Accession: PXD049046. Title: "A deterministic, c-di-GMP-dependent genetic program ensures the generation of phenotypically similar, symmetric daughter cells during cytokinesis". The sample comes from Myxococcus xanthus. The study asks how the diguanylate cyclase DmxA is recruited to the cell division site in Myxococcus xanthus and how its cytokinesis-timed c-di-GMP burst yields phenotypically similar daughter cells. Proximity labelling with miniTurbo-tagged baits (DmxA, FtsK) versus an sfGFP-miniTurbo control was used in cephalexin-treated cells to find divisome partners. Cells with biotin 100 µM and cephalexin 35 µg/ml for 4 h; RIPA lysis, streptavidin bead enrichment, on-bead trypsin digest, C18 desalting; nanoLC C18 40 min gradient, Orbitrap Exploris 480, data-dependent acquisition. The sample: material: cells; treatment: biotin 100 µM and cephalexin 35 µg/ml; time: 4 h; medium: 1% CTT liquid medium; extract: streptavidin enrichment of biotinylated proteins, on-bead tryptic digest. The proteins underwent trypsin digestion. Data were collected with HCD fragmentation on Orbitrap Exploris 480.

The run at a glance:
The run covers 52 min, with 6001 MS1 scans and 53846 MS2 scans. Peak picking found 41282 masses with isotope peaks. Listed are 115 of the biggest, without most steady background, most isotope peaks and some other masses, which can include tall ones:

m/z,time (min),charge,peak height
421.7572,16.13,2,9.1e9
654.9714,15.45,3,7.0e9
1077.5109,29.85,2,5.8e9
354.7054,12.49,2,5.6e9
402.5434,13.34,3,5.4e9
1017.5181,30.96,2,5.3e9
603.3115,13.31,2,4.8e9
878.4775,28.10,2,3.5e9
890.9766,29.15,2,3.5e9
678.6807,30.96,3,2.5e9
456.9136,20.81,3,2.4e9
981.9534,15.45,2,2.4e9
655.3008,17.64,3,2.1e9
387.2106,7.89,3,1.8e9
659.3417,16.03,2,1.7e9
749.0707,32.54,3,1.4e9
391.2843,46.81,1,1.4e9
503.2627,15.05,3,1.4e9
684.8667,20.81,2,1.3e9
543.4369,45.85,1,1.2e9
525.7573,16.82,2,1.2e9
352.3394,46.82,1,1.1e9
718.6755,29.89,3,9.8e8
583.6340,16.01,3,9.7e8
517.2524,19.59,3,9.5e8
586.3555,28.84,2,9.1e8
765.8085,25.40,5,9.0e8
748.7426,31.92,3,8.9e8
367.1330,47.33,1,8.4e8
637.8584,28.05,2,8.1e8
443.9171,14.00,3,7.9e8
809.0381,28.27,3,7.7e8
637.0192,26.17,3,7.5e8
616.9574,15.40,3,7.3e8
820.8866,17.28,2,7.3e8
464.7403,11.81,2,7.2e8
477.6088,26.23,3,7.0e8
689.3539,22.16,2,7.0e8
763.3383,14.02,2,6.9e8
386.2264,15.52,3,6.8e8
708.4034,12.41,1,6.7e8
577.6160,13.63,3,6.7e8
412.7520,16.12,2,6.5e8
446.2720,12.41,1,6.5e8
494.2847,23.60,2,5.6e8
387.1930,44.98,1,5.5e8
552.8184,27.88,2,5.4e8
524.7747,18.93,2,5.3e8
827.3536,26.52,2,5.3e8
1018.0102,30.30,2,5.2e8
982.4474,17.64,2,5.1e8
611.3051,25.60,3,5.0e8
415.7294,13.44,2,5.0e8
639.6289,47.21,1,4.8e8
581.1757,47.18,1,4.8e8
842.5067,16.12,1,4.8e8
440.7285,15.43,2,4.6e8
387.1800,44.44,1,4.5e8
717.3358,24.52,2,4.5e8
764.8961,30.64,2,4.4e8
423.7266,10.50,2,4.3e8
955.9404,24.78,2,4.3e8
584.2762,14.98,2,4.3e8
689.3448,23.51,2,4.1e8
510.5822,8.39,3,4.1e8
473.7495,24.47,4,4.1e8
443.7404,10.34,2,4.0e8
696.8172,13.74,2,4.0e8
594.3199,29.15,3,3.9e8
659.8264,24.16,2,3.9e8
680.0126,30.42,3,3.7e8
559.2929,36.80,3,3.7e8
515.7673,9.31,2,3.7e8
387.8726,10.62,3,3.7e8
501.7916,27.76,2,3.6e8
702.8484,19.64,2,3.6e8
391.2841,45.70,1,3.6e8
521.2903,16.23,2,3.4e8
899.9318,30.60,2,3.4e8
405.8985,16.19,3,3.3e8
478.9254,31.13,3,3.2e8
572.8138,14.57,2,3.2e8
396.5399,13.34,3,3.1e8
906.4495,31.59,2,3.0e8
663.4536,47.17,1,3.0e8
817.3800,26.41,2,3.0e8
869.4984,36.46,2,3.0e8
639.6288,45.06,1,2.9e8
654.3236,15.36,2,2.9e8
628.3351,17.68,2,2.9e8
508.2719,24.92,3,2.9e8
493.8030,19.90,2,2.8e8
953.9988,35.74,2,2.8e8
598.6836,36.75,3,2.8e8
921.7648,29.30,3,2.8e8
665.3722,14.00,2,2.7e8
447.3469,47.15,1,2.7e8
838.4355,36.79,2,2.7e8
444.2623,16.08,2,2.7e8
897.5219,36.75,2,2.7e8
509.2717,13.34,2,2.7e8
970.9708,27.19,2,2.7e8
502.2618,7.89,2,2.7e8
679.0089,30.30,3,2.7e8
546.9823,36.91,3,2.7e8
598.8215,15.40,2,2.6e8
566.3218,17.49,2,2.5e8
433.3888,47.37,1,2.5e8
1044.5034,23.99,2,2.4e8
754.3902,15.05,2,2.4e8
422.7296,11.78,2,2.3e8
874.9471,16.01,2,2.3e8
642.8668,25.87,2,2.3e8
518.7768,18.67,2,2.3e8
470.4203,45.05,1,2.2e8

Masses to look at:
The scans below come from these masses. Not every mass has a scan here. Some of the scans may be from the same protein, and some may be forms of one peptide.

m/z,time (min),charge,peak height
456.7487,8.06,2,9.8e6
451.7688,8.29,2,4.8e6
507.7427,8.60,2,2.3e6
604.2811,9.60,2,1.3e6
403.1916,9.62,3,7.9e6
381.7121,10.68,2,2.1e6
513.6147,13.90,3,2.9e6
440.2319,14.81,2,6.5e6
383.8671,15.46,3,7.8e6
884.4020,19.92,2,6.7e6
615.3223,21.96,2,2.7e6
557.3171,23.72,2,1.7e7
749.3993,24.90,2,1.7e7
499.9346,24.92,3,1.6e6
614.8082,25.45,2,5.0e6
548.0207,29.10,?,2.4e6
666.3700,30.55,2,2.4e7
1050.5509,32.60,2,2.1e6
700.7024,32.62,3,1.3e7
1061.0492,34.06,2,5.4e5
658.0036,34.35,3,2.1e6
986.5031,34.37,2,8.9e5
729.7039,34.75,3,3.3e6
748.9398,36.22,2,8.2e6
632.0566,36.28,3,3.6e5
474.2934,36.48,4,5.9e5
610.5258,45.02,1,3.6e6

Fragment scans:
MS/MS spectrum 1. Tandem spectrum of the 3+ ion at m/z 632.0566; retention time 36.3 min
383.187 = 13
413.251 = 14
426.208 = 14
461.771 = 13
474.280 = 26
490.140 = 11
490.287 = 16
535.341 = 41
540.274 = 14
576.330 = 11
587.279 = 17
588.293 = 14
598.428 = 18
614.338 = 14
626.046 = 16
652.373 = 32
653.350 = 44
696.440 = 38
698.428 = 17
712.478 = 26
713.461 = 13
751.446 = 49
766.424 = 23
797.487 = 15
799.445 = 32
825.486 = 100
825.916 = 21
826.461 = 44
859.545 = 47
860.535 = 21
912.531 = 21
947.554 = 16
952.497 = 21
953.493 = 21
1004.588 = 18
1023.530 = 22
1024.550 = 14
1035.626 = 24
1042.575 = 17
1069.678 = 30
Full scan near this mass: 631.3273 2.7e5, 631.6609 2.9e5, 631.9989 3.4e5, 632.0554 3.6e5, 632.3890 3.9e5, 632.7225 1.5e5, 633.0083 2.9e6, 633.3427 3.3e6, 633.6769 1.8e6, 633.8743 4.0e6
Annotated peaks: 825.486 [b7], 859.545 [y7], 535.341 [y9^2], 696.440 [b6], 1069.678 [y9], 712.478 [y6], 1035.626 [b9], 598.428 [y5], 626.046 [parent-H2O^3], 797.487 [a7], 413.251 [b7^2], 461.771 [b8^2]
Call: LRLELAEPLFNPLLKK (0.90)

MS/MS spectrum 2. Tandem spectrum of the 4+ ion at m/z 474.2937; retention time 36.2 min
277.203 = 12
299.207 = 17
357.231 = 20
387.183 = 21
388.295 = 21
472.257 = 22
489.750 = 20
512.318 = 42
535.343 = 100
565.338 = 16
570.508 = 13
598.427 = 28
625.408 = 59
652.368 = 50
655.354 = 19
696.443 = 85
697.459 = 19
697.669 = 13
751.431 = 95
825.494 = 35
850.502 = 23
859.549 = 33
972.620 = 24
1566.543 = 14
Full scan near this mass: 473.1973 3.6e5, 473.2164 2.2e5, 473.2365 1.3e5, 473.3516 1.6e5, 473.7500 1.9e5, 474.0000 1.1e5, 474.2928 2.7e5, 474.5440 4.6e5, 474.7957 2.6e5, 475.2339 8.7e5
Same neutral mass as scan 1, in a different charge state and at about the same time. Shared peaks include scan 1's b6, b7, y5, y7 and y9^2.
Annotated peaks: 535.343 [y9^2], 696.443 [b6], 625.408 [b5], 512.318 [b4], 825.494 [b7], 859.549 [y7], 598.427 [y5], 972.620 [y8], 472.257 [PLFN internal], 388.295 [y3], 357.231 [y9^3]
Call: LRLELAEPLFNPLLKK (0.99)

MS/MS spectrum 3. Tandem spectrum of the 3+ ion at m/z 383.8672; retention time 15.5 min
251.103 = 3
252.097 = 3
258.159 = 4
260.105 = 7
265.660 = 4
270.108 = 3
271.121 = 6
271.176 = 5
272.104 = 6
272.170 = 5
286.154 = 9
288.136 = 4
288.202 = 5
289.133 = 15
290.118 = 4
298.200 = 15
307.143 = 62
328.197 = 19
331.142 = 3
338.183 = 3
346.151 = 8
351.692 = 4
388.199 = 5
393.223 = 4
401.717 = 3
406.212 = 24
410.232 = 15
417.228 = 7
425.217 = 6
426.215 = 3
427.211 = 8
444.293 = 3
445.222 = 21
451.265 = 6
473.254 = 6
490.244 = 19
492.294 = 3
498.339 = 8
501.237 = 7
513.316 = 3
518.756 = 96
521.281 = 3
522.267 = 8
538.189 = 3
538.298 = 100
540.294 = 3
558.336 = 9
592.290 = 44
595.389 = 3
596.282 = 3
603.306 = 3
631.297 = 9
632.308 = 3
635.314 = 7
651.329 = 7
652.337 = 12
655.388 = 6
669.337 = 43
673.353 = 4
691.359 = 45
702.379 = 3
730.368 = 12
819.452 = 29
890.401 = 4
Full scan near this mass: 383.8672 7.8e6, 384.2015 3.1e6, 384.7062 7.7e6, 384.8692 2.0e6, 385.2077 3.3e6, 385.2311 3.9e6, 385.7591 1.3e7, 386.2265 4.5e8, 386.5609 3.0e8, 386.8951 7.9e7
Annotated peaks: 518.756 [y8^2], 307.143 [y2], 691.359 [y5], 592.290 [y4], 819.452 [y6], 406.212 [y3], 445.222 [GC[Carbamidomethyl]KV internal], 490.244 [y7^2], 289.133 [y2-H2O], 410.232 [y6^2], 286.154 [VW internal], 346.151 [GC[Carbamidomethyl]K internal], 260.105 [VC[Carbamidomethyl] internal], 388.199 [y3-H2O], 288.136 [y4-NH3^2], 290.118 [y2-NH3], 258.159 [VW-CO internal], 513.316 [KVWV internal], 401.717 [y6-NH3^2], 540.294 [b5-H2O], 331.142 [b3]
Call: IGC[Carbamidomethyl]KVWVC[Carbamidomethyl]K (0.99)

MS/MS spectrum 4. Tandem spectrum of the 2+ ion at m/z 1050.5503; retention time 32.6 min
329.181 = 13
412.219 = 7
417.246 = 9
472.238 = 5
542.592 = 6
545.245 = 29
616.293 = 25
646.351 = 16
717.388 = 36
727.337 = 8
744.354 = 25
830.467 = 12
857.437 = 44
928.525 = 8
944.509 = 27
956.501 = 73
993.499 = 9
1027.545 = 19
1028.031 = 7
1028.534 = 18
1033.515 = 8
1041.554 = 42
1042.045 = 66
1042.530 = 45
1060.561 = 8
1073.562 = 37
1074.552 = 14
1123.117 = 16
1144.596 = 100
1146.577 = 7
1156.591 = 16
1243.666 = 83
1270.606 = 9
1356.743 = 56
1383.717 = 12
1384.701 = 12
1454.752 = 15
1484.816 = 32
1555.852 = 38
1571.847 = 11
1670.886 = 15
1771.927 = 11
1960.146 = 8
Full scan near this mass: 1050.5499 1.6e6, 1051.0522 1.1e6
Annotated peaks: 1144.596 [y10], 1243.666 [y11], 956.501 [b9], 1042.045 [parent-NH3^2], 1356.743 [y12], 857.437 [b8], 1041.554 [parent-H2O^2], 1555.852 [y14], 1073.562 [y9], 717.388 [y6], 1484.816 [y13], 944.509 [y8], 616.293 [b6], 744.354 [b7], 1027.545 [b10], 646.351 [y5], 1156.591 [b11], 1670.886 [y15], 1454.752 [b14], 329.181 [b3], 1383.717 [b13], 830.467 [y7], 1771.927 [y16], 1270.606 [b12], 417.246 [y3], 727.337 [b7-NH3], 412.219 [b4-H2O], 472.238 [TQLE internal]
Call: KAETDAQLVAENIATQLER (0.99)

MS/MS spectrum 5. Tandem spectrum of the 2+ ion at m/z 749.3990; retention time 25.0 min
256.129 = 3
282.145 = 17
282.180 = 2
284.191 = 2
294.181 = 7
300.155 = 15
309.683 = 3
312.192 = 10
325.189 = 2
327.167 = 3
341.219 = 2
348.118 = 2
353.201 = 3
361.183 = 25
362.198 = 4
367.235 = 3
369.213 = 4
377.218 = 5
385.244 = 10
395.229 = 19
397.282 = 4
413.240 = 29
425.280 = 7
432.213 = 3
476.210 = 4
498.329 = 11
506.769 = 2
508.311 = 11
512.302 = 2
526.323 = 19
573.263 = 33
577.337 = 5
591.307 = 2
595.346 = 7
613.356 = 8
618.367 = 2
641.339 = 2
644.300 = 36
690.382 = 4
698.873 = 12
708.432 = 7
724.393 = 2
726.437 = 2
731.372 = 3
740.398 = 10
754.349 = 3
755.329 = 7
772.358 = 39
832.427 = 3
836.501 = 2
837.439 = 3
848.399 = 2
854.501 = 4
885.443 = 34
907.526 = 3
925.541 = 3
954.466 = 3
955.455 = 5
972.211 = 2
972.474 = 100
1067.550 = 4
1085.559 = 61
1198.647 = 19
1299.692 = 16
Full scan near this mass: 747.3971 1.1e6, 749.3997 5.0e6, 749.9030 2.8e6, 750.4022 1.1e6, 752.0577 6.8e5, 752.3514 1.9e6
Annotated peaks: 972.474 [y9], 1085.559 [y10], 772.358 [y7], 644.300 [y6], 885.443 [y8], 573.263 [y5], 413.240 [b4], 361.183 [y3], 395.229 [b4-H2O], 526.323 [b5], 1198.647 [y11], 282.145 [b3-H2O], 1299.692 [y12], 300.155 [b3], 698.873 [y13^2], 498.329 [a5], 508.311 [b5-H2O], 740.398 [parent-H2O^2], 312.192 [PTL internal], 385.244 [a4], 613.356 [b6], 595.346 [b6-H2O], 755.329 [y7-NH3], 294.181 [PTL-H2O internal], 708.432 [b7-H2O], 955.455 [y9-NH3], 476.210 [y4], 1067.550 [y10-H2O], 854.501 [b8], 925.541 [b9], 954.466 [y9-H2O], 754.349 [y7-H2O], 907.526 [b9-H2O], 641.339 [y12-H2O^2], 726.437 [b7], 591.307 [y11-NH3^2]
Call: TPTLLSLQAPDGER (0.99)

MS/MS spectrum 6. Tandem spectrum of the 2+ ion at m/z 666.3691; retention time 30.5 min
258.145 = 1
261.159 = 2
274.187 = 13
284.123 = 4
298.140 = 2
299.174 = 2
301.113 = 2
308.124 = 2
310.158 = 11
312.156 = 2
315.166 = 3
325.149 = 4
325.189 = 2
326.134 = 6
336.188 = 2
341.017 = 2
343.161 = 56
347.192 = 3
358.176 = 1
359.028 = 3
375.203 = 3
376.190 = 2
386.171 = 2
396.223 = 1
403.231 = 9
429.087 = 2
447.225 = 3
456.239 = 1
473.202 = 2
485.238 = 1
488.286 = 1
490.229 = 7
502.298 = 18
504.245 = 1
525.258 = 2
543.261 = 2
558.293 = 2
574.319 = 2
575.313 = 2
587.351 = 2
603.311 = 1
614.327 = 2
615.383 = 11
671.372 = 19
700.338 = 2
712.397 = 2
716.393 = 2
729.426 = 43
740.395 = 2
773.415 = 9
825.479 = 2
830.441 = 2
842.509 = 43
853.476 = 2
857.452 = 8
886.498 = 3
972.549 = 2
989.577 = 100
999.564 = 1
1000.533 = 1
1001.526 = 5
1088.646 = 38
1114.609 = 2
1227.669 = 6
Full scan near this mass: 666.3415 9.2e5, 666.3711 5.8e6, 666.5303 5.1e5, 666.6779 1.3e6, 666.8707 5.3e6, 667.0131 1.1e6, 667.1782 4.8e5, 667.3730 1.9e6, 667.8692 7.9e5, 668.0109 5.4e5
Annotated peaks: 989.577 [y8], 343.161 [b3], 842.509 [y7], 729.426 [y6], 1088.646 [y9], 502.298 [y4], 274.187 [y2], 615.383 [y5], 403.231 [y3], 490.229 [b4], 326.134 [b3-NH3], 325.149 [b3-H2O], 375.203 [FLN internal], 315.166 [a3], 712.397 [y6-NH3], 972.549 [y8-NH3], 830.441 [b7], 261.159 [FL internal], 825.479 [y7-NH3], 473.202 [b4-NH3], 488.286 [FLNI internal], 603.311 [b5]
Call: NEVFLNIVEVR (0.99)
Further peaks fit a co-eluting peptide: AFLDIGEEGLIR, charge 2, m/z 666.86; its peaks: 447.225 [b4], 587.351 [y5], 716.393 [y6], 773.415 [y7], 886.498 [y8], 1001.526 [y9], 1114.609 [y10]

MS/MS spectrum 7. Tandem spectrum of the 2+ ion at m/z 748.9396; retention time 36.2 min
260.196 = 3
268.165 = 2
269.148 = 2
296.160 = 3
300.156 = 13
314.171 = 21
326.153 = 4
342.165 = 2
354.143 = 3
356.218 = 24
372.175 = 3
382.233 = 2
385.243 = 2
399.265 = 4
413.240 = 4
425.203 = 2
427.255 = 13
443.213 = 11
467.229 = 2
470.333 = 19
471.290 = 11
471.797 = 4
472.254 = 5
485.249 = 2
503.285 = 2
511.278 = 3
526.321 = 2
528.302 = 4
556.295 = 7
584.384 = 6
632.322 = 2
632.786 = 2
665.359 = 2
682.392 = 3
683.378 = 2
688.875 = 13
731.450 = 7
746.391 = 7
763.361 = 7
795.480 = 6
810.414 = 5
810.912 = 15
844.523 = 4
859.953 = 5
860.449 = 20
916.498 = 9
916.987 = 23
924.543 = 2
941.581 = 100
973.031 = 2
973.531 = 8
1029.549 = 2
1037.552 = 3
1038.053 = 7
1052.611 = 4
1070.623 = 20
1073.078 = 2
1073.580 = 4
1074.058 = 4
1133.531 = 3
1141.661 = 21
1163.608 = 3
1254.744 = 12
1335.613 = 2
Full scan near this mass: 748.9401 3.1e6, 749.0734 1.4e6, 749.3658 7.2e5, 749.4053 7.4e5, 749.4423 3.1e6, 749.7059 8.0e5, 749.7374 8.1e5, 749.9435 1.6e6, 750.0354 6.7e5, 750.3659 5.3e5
Annotated peaks: 941.581 [y8], 356.218 [b3], 1141.661 [y10], 314.171 [ELA internal], 1070.623 [y9], 470.333 [y4], 427.255 [b4], 1254.744 [y11], 471.290 [y8^2], 443.213 [ELAE internal], 556.295 [b5], 731.450 [y6], 472.254 [PLFN internal], 1052.611 [y9-H2O], 528.302 [a5], 844.523 [y7], 260.196 [y2], 682.392 [PLFNPL internal], 296.160 [ELA-H2O internal]
Call: LELAEPLFNPLLK (0.99)

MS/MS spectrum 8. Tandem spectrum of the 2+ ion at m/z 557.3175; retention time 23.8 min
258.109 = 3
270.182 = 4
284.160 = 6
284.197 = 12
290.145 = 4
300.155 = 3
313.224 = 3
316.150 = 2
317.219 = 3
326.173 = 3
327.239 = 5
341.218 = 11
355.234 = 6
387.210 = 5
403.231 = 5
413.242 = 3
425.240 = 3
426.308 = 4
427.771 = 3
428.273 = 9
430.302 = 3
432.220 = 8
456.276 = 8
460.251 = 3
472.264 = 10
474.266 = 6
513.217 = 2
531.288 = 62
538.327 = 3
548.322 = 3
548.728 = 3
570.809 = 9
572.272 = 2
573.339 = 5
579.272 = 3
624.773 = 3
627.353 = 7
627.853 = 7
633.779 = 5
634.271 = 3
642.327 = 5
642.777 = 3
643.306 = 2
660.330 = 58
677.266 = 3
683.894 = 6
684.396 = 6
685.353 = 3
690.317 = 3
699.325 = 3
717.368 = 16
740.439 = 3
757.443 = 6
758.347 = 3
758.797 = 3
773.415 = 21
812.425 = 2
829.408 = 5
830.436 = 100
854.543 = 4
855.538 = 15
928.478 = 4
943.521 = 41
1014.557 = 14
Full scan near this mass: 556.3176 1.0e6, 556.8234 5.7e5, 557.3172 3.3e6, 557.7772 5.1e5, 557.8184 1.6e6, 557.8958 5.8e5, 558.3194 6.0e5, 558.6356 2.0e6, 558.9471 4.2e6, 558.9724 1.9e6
Annotated peaks: 830.436 [y8], 531.288 [y5], 660.330 [y6], 943.521 [y9], 773.415 [y7], 1014.557 [y10], 284.197 [b3], 341.218 [b4], 472.264 [y9^2], 474.266 [y4], 355.234 [ALGL internal], 642.327 [y6-H2O], 387.210 [y7^2], 403.231 [y3], 290.145 [y2], 258.109 [EGA internal], 300.155 [GLE internal], 413.242 [LGLE internal], 313.224 [a4], 812.425 [y8-H2O], 643.306 [y6-NH3]
Call: VALGLEGALDR (0.99)

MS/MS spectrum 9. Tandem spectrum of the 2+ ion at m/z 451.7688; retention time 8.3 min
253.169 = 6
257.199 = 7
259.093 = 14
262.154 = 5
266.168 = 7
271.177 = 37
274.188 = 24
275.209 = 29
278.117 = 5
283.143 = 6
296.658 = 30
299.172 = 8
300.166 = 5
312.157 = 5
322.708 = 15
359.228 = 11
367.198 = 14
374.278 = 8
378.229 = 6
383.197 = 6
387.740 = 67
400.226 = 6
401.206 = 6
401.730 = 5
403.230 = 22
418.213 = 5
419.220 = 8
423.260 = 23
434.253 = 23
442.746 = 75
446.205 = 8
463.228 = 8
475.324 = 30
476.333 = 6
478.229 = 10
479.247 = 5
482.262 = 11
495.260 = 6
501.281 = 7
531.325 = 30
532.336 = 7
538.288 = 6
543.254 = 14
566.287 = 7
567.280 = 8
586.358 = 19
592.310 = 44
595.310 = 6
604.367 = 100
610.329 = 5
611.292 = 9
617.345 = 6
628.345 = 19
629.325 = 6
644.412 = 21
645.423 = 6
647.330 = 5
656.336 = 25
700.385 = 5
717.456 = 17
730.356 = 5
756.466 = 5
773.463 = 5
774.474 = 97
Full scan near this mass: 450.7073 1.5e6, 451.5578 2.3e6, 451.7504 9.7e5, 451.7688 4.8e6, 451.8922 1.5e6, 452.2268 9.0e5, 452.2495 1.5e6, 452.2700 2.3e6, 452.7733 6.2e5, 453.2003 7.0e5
Annotated peaks: 604.367 [y5], 774.474 [y7], 387.740 [y7^2], 271.177 [a4], 475.324 [y4], 275.209 [y2], 423.260 [y8^2], 586.358 [y5-H2O], 717.456 [y6], 359.228 [y6^2], 299.172 [b4], 374.278 [y3], 257.199 [y2-H2O], 401.206 [GIET internal], 756.466 [y7-H2O]
Call: GAGIETVKK (0.99)

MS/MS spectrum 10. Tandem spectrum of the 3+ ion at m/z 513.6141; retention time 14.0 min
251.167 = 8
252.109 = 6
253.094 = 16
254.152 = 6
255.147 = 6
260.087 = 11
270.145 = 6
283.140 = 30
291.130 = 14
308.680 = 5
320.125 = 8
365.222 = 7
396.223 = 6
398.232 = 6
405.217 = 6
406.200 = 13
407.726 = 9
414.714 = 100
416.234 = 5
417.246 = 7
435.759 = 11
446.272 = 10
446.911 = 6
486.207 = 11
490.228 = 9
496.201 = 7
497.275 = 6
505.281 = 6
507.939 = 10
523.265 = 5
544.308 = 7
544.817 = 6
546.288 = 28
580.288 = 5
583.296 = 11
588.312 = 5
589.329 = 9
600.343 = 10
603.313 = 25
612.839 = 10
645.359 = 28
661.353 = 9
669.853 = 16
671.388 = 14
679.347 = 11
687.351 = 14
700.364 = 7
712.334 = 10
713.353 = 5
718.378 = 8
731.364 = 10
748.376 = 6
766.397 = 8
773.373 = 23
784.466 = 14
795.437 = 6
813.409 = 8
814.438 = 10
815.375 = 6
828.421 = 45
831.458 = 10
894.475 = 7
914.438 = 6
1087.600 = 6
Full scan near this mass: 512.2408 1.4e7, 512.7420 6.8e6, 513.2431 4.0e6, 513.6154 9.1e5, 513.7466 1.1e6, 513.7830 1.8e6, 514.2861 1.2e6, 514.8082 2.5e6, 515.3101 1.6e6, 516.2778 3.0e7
Annotated peaks: 546.288 [y4], 645.359 [y5], 669.853 [y12^2], 679.347 [b7], 507.939 [parent-NH3^3], 612.839 [y11^2], 661.353 [b7-H2O], 766.397 [b8], 894.475 [b9], 544.308 [y10^2], 417.246 [y3], 497.275 [b10^2], 748.376 [b8-H2O], 446.911 [y12^3], 1087.600 [y10], 523.265 [b5], 580.288 [b6]
Call: SLNHAGVSKVEIER (0.99)

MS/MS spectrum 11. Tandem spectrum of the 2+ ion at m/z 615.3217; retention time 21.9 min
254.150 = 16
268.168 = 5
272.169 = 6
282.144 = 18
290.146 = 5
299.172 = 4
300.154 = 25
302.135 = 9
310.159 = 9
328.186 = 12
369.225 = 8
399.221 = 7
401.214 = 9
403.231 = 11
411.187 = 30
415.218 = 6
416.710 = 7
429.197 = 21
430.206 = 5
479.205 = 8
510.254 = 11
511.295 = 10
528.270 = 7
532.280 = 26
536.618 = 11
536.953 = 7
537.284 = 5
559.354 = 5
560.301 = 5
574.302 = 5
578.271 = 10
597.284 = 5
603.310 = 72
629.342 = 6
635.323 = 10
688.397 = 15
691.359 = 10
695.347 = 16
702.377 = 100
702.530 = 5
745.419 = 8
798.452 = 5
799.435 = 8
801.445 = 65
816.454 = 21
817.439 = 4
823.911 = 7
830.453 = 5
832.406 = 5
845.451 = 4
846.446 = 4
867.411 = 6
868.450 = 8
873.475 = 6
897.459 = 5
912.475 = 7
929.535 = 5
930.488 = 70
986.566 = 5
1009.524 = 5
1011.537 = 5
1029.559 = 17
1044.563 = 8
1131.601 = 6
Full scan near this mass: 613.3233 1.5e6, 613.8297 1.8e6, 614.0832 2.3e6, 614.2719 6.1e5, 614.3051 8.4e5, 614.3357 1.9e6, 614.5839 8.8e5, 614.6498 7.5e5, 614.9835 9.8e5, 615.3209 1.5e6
Annotated peaks: 702.377 [y6], 603.310 [y5], 930.488 [y8], 801.445 [y7], 411.187 [b4-H2O], 300.154 [b3], 429.197 [b4], 282.144 [b3-H2O], 1029.559 [y9], 328.186 [VEV internal], 403.231 [y3], 510.254 [b5-H2O], 912.475 [y8-H2O], 528.270 [b5], 399.221 [AVEV internal], 290.146 [y2], 1011.537 [y9-H2O]
Call: EAVEVVAELDR (0.99)

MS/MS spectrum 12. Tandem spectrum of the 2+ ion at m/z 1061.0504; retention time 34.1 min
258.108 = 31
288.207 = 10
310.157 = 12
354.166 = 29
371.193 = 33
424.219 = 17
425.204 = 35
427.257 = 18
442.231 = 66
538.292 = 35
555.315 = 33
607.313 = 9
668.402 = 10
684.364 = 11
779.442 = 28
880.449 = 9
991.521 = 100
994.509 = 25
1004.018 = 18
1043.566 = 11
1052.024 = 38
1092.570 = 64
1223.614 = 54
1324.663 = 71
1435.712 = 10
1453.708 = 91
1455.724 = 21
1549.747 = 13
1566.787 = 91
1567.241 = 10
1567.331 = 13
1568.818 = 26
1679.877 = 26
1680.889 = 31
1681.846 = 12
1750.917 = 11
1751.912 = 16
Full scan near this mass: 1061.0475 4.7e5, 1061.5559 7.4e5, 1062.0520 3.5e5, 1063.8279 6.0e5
Annotated peaks: 991.521 [y8], 1453.708 [y12], 1566.787 [y13], 1324.663 [y11], 442.231 [b4], 1092.570 [y9], 1223.614 [y10], 425.204 [b4-NH3], 538.292 [b5-NH3], 555.315 [b5], 371.193 [b3], 1680.889 [y14+i], 258.108 [b2], 354.166 [b3-NH3], 779.442 [y6], 1679.877 [y14], 427.257 [ELAI internal], 424.219 [b4-H2O], 1751.912 [y15+i], 1549.747 [y13-NH3], 1750.917 [y15], 668.402 [b6], 288.207 [y2]
Call: QELAILETMTPDTYQVIR (0.99)

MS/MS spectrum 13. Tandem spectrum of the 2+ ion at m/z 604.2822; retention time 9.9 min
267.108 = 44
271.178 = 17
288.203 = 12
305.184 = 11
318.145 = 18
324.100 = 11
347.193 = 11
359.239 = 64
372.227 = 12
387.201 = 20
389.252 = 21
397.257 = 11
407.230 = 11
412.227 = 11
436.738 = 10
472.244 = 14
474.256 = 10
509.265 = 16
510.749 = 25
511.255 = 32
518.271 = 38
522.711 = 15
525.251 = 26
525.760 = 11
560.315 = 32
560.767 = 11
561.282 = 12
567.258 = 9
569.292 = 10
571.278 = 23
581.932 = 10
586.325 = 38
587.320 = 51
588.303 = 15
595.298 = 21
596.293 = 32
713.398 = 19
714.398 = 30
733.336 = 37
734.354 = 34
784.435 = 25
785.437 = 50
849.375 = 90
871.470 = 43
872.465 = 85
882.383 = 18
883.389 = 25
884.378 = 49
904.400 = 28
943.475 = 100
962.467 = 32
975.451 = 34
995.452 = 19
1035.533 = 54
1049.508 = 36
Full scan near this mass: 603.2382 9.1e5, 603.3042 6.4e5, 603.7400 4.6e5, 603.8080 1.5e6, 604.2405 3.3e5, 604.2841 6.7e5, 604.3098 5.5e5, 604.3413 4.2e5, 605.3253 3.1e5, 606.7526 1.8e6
Annotated peaks: 849.375 [y7], 1049.508 [y9], 734.354 [y6], 962.467 [y8], 525.251 [y9^2], 571.278 [y5], 560.767 [y10^2], 347.193 [y3]
Call: SASIDYSHAEK (0.99)
Further peaks fit a co-eluting peptide: ATYSATNTHLK, charge 2, m/z 603.81; its peaks: 397.257 [y3], 713.398 [y6], 784.435 [y7], 871.470 [y8]

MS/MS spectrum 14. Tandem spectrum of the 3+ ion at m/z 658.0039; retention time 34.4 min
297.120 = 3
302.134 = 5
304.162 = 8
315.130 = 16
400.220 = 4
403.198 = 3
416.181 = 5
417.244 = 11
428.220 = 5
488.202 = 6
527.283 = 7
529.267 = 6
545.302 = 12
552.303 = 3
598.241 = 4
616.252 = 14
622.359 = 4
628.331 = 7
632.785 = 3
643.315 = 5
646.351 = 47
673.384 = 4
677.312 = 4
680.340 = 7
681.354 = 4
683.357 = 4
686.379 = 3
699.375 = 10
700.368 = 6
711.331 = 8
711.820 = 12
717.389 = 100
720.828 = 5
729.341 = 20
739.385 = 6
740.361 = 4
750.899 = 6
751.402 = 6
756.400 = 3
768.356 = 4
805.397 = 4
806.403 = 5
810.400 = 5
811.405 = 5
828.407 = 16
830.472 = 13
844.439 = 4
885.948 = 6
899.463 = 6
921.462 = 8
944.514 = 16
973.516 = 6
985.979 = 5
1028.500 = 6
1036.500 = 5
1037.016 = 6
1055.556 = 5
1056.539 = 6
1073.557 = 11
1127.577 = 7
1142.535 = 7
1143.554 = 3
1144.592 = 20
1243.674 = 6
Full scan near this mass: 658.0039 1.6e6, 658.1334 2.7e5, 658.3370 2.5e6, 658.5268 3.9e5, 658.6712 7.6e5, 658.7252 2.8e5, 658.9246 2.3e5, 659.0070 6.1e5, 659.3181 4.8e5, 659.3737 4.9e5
Compared with scan 4, this peptide measures about 128.10 Da lighter. The peaks in common include scan 4's y3, y5, y6, y7, y8, y9, y10 and y11. Moved by the same mass: that scan's b6 to 488.202 (b5 here), b7 to 616.252 (b6 here), b8 to 729.341 (b7 here), b9 to 828.407 (b8 here), b11 to 1028.500 (b10 here).
Annotated peaks: 717.389 [y6], 646.351 [y5], 729.341 [b7], 1144.592 [y10], 944.514 [y8], 828.407 [b8], 315.130 [DAQ internal], 616.252 [b6], 830.472 [y7], 545.302 [y4], 1073.557 [y9], 417.244 [y3], 699.375 [y6-H2O], 711.331 [b7-H2O], 304.162 [y2], 628.331 [y5-H2O], 1127.577 [y10-NH3], 1142.535 [b11], 1243.674 [y11], 700.368 [y6-NH3], 488.202 [b5], 1028.500 [b10], 1056.539 [y9-NH3], 1055.556 [y9-H2O], 302.134 [b3], 811.405 [b8-H2O+i], 810.400 [b8-H2O], 598.241 [b6-H2O], 400.220 [y3-NH3]
Call: AETDAQLVAENIATQLER (0.99)

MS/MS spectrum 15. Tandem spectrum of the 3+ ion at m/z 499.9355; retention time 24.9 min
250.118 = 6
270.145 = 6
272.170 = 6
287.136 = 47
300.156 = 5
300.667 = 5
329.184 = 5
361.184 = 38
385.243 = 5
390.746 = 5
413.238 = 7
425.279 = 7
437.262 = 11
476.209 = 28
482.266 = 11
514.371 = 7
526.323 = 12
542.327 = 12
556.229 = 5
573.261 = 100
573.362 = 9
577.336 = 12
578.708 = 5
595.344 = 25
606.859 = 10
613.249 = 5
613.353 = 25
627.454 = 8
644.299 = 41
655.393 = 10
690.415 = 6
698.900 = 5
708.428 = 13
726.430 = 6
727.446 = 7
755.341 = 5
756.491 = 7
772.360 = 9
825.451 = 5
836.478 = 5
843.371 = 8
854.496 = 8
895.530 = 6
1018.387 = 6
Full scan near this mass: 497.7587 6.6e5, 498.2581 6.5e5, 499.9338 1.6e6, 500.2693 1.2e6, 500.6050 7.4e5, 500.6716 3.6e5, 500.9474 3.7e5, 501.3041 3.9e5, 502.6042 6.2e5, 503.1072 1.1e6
Same neutral mass as scan 5, in a different charge state and at about the same time. Recurring here: scan 5's b6, b7, b8, y3, y4, y5, y6 and y7.
Annotated peaks: 573.261 [y5], 287.136 [y5^2], 644.299 [y6], 361.184 [y3], 476.209 [y4], 613.353 [b6], 595.344 [b6-H2O], 708.428 [b7-H2O], 526.323 [b5], 772.360 [y7], 854.496 [b8], 413.238 [b4], 726.430 [b7], 385.243 [a4], 300.156 [b3], 556.229 [y5-NH3], 755.341 [y7-NH3], 836.478 [b8-H2O]
Call: TPTLLSLQAPDGER (0.99)

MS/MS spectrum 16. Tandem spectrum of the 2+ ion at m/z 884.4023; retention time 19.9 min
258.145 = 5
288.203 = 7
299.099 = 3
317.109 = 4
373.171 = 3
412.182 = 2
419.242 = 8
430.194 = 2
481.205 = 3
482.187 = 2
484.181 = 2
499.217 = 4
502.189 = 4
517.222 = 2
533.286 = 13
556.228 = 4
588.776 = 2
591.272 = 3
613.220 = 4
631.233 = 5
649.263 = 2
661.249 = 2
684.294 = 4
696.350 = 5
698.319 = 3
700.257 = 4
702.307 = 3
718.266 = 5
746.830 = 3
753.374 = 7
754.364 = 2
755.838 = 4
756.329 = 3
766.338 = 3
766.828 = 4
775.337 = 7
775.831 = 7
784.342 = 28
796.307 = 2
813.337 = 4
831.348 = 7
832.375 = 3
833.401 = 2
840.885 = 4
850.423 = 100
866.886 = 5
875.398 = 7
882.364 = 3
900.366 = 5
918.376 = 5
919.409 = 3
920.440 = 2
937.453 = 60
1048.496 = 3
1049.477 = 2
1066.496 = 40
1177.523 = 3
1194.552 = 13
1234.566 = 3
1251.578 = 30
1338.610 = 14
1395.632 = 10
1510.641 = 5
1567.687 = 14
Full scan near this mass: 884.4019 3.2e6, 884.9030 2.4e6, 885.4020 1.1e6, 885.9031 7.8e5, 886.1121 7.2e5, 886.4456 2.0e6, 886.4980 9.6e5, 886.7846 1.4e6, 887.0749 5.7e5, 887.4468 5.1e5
Annotated peaks: 850.423 [y7], 937.453 [y8], 1066.496 [y9], 1251.578 [y11], 784.342 [y15^2], 1567.687 [y15], 1338.610 [y12], 533.286 [y4], 1194.552 [y10], 1395.632 [y13], 419.242 [y3], 775.831 [y15-NH3^2], 875.398 [parent-H2O^2], 753.374 [y6], 831.348 [b9], 288.203 [y2], 775.337 [y15-H2O^2], 900.366 [b10-H2O], 696.350 [y5], 918.376 [b10], 258.145 [b3], 684.294 [b8-H2O], 755.838 [y14^2], 317.109 [GN[Deamidated]GS internal], 813.337 [b9-H2O], 840.885 [y16^2], 499.217 [b6-H2O], 698.319 [y13^2], 702.307 [b8], 1177.523 [y10-NH3], 1048.496 [y9-H2O], 746.830 [y14-H2O^2], 832.375 [y16-NH3^2], 373.171 [b4], 430.194 [b5], 833.401 [y7-NH3], 588.776 [y10-H2O^2], 1049.477 [y9-NH3], 517.222 [b6], 412.182 [b5-H2O]
Call: SLGN[Deamidated]GSGQESPGYNMLR (0.99)

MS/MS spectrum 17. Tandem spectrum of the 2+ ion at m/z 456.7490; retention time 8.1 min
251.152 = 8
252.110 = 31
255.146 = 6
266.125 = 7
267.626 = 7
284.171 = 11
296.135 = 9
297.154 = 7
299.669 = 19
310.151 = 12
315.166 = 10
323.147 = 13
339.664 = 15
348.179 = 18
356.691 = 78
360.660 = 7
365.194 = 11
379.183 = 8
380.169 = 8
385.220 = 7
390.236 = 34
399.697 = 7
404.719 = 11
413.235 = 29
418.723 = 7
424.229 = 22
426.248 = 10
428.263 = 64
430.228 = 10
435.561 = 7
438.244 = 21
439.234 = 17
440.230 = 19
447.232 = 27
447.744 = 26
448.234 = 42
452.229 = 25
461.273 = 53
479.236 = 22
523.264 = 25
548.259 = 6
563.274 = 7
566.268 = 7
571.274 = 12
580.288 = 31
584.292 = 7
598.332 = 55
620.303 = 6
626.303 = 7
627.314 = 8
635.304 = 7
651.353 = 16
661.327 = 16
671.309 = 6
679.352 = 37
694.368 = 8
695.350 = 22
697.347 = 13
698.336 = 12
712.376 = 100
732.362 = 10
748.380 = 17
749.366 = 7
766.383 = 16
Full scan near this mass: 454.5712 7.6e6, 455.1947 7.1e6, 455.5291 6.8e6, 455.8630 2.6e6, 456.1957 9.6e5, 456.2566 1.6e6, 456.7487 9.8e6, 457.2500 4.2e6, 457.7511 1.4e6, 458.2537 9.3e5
Relative to scan 10, the neutral mass is about 626.34 Da lighter. The peaks in common include that scan's b5, b6, b7 and b8. Shifted by that mass, divided by the ion's charge: that scan's y10 to 461.273 (y5 here), y11^2 to 299.669 (y6^2 here), y12^2 to 356.691 (y7^2 here).
Annotated peaks: 712.376 [y7], 356.691 [y7^2], 598.332 [y6], 461.273 [y5], 448.234 [parent-NH3^2], 679.352 [b7], 390.236 [y4], 252.110 [NH internal], 580.288 [b6], 413.235 [y8^2], 447.744 [parent-H2O^2], 523.264 [b5], 452.229 [b4], 424.229 [a4], 695.350 [y7-NH3], 299.669 [y6^2], 348.179 [y7-NH3^2], 748.380 [b8-H2O], 766.383 [b8], 323.147 [NHA internal], 365.194 [LNH internal], 404.719 [y8-NH3^2], 315.166 [b3], 380.169 [NHAG internal], 694.368 [y7-H2O], 266.125 [HAG internal], 749.366 [b8-NH3], 297.154 [b3-H2O]
Call: SLNHAGVSK (0.99)

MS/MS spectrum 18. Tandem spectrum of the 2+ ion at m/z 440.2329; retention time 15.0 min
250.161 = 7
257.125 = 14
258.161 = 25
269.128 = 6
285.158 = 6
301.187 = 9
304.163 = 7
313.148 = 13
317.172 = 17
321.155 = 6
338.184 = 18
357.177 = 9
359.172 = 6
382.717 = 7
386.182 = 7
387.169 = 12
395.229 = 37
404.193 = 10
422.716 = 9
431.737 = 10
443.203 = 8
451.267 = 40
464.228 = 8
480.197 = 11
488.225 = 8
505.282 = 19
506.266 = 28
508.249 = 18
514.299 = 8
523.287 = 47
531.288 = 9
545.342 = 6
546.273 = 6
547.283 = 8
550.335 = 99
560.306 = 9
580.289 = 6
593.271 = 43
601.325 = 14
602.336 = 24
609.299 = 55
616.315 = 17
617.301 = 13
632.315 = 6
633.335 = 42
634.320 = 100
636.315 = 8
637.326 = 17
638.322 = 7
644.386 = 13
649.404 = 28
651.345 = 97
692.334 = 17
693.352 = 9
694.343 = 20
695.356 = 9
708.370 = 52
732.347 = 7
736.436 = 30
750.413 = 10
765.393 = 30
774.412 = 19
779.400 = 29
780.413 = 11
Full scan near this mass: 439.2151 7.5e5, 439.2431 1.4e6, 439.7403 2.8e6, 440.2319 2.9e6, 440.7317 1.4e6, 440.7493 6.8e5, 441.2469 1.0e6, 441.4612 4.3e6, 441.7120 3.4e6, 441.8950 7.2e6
Annotated peaks: 634.320 [y5-NH3], 651.345 [y5], 523.287 [y4], 633.335 [y5-H2O], 395.229 [y3], 506.266 [y4-NH3], 317.172 [y5-H2O^2], 404.193 [QQF internal], 357.177 [b3], 382.717 [y6^2]
Call: DLQQFTK (0.98)

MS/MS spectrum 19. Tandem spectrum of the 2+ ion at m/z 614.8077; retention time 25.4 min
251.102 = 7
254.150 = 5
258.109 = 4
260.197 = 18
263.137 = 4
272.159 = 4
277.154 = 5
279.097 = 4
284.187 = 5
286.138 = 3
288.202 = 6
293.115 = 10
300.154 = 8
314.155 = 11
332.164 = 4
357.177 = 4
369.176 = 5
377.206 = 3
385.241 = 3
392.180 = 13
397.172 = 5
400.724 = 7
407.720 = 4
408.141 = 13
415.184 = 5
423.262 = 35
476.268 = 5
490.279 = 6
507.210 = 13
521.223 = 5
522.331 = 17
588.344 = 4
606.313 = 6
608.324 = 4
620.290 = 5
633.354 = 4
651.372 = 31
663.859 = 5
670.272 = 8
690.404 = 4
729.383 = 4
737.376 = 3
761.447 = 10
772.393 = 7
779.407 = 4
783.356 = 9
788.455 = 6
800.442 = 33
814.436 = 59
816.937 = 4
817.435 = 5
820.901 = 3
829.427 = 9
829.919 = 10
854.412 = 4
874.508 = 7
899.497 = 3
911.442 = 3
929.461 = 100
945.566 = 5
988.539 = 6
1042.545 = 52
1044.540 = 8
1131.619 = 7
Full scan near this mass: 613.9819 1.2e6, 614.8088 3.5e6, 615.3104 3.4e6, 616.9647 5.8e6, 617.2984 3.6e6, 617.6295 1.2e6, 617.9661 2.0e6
Annotated peaks: 929.461 [y7], 814.436 [y6], 1042.545 [y8], 423.262 [y3], 651.372 [y5], 260.197 [y2], 522.331 [y4], 408.141 [DYE internal], 392.180 [LDY internal], 507.210 [DYEV internal], 293.115 [YE internal], 300.154 [b3], 251.102 [DY-CO internal], 415.184 [b4], 277.154 [YL internal], 521.223 [ELDY internal], 397.172 [b4-H2O], 633.354 [y5-H2O], 279.097 [DY internal], 263.137 [VY internal], 407.720 [y6^2], 272.159 [a3], 911.442 [y7-H2O]
Call: GELDYEVYLK (0.99)

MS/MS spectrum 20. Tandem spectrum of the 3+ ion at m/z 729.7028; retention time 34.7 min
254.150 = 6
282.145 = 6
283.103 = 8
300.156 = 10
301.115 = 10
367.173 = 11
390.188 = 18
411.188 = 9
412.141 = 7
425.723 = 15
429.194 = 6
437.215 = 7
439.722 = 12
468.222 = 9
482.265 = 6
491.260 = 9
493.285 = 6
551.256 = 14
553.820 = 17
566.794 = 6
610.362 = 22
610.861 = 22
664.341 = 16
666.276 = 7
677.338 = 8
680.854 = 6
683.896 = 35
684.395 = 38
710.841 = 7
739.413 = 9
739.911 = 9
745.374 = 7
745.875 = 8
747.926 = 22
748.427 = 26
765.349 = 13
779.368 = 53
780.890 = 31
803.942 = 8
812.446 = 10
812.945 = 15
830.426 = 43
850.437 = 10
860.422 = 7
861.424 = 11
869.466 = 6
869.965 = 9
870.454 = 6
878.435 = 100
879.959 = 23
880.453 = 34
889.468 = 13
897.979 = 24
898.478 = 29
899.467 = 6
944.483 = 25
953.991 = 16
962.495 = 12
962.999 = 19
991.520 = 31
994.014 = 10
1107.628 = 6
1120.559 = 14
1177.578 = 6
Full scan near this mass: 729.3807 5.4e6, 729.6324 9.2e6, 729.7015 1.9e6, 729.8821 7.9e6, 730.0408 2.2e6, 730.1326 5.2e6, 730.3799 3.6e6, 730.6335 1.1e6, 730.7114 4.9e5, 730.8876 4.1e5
Annotated peaks: 830.426 [y15^2], 780.890 [y14^2], 944.483 [y17^2], 879.959 [y16^2], 994.014 [y18^2], 300.156 [b3], 491.260 [y5], 411.188 [b4-H2O], 677.338 [y6], 745.875 [y13^2+i], 745.374 [y13^2], 429.194 [b4], 680.854 [y12^2], 566.794 [y10^2], 282.145 [b3-H2O]
Call: EAVEVVAELDRDALWAASSR (0.99)

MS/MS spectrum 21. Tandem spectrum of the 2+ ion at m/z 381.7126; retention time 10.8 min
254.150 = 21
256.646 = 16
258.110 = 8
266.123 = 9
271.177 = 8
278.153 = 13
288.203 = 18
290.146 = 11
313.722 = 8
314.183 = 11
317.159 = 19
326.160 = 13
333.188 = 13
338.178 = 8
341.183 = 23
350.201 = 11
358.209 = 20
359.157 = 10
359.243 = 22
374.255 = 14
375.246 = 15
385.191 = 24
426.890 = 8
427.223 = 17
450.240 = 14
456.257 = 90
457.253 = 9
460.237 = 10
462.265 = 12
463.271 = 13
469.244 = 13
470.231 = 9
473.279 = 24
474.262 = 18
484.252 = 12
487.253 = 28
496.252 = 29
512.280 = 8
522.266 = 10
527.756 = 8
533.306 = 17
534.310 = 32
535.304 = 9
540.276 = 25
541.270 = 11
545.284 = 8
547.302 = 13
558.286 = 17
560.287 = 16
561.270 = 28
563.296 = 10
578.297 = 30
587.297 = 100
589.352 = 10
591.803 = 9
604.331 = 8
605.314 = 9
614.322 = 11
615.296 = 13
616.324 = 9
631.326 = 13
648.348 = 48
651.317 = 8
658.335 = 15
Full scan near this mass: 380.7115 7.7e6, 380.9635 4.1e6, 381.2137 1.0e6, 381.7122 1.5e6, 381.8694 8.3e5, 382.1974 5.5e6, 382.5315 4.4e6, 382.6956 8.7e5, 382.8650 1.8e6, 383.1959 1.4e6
Annotated peaks: 578.297 [y5], 561.270 [y5-NH3], 560.287 [y5-H2O], 450.240 [y4], 278.153 [y2], 616.324 [b6]
Call: ALQTAMK (0.90)

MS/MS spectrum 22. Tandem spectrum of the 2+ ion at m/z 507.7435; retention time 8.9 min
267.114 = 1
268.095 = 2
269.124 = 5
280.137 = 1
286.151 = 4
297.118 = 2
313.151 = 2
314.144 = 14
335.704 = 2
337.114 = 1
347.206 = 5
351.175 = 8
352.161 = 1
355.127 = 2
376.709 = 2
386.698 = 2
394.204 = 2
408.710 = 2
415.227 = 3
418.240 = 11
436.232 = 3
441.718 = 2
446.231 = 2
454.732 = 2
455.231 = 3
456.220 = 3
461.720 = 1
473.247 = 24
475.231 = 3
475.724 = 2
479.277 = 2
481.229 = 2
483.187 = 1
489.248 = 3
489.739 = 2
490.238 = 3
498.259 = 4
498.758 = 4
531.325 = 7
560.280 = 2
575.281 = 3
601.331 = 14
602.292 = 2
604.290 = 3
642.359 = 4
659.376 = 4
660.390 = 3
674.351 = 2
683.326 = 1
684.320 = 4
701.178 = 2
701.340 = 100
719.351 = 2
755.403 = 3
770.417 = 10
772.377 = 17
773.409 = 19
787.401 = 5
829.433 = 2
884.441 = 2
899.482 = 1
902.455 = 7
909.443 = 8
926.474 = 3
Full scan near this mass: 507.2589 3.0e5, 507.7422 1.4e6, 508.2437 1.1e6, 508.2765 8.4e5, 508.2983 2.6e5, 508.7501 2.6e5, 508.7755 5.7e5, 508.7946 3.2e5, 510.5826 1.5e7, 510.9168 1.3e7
Annotated peaks: 701.340 [y6], 473.247 [y4], 772.377 [y7], 314.144 [b4], 351.175 [y6^2], 286.151 [a4], 684.320 [y6-NH3], 456.220 [y4-NH3], 604.290 [y5], 455.231 [y4-H2O], 441.718 [y8-H2O^2], 297.118 [b4-NH3], 386.698 [y7^2], 683.326 [y6-H2O]
Call: GGQAPMPSNR (0.90)

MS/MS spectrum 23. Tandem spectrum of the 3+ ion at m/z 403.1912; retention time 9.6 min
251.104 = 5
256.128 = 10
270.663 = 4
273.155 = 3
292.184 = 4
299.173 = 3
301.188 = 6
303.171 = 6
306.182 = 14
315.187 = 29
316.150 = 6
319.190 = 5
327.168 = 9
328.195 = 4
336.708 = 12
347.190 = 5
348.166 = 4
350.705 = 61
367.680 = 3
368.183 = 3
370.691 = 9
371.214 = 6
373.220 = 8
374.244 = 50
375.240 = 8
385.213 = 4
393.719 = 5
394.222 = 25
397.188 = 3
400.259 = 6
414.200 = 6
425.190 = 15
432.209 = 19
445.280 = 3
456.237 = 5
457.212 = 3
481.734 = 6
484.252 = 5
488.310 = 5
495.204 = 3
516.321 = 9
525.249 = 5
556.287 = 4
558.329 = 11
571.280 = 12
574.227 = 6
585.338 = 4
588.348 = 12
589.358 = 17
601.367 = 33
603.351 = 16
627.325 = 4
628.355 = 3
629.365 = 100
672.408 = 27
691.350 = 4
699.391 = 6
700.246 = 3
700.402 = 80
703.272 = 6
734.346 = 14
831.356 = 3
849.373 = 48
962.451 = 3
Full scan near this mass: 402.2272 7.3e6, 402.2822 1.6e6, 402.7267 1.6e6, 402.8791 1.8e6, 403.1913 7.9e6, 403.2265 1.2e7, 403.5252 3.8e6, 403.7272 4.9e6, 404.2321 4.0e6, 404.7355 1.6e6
The same neutral mass as scan 13, in a different charge state and at about the same time. Recurring here: that scan's y3, y5, y6, y7, y8 and y9^2.
Annotated peaks: 849.373 [y7], 425.190 [y7^2], 734.346 [y6], 571.280 [y5], 481.734 [y8^2], 484.252 [y4], 525.249 [y9^2], 347.190 [y3], 831.356 [y7-H2O], 962.451 [y8], 367.680 [y6^2], 397.188 [parent-H2O^3]
Call: SASIDYSHAEK (0.90)

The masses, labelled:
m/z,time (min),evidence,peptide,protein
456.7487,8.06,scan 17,SLNHAGVSK,rpsC
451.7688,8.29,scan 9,GAGIETVKK,rpsC
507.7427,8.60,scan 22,GGQAPMPSNR,rpsC
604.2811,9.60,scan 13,SASIDYSHAEK,"Tryptophan 2,3-dioxygenase (Q4VPT1)"
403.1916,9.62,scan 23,SASIDYSHAEK,"Tryptophan 2,3-dioxygenase (Q4VPT1)"
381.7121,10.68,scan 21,ALQTAMK,rpsC
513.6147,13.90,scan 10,SLNHAGVSKVEIER,rpsC
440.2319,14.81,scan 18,DLQQFTK,rpsC
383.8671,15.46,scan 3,IGC[Carbamidomethyl]KVWVC[Carbamidomethyl]K,rpsC
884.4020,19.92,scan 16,SLGN[Deamidated]GSGQESPGYNMLR,"Tryptophan 2,3-dioxygenase (Q4VPT1)"
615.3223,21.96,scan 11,EAVEVVAELDR,"Tryptophan 2,3-dioxygenase (Q4VPT1)"
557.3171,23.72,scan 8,VALGLEGALDR,"Tryptophan 2,3-dioxygenase (Q4VPT1)"
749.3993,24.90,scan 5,TPTLLSLQAPDGER,"Tryptophan 2,3-dioxygenase (Q4VPT1)"
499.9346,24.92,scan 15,TPTLLSLQAPDGER,"Tryptophan 2,3-dioxygenase (Q4VPT1)"
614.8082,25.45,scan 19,GELDYEVYLK,"Tryptophan 2,3-dioxygenase (Q4VPT1)"
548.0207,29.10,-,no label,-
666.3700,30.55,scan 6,NEVFLNIVEVR,rpsC
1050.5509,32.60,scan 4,KAETDAQLVAENIATQLER,rpsC
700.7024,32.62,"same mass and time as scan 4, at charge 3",KAETDAQLVAENIATQLER,rpsC
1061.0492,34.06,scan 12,QELAILETMTPDTYQVIR,"Tryptophan 2,3-dioxygenase (Q4VPT1)"
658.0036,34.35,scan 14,AETDAQLVAENIATQLER,rpsC
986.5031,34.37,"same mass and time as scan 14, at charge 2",AETDAQLVAENIATQLER,rpsC
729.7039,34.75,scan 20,EAVEVVAELDRDALWAASSR,"Tryptophan 2,3-dioxygenase (Q4VPT1)"
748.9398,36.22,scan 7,LELAEPLFNPLLK,"Tryptophan 2,3-dioxygenase (Q4VPT1)"
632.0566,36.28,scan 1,LRLELAEPLFNPLLKK,"Tryptophan 2,3-dioxygenase (Q4VPT1)"
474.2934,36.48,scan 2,LRLELAEPLFNPLLKK,"Tryptophan 2,3-dioxygenase (Q4VPT1)"
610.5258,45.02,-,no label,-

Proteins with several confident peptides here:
- Scans 1, 2, 5, 7, 8, 11, 12, 13, 15, 16, 19, 20 and 23: 10 peptides of Tryptophan 2,3-dioxygenase (Q4VPT1). These scans cover residues 2-28, 33-56, 81-100, 113-130, 132-148 and 150-160 of its 282 residues.
- Scans 3, 4, 6, 9, 10, 14, 17, 18, 21 and 22: 10 peptides of Small ribosomal subunit protein uS3 (rpsC, Q1D769). These scans cover residues 45-58, 80-125, 136-142, 195-203 and 211-220 of its 220 residues.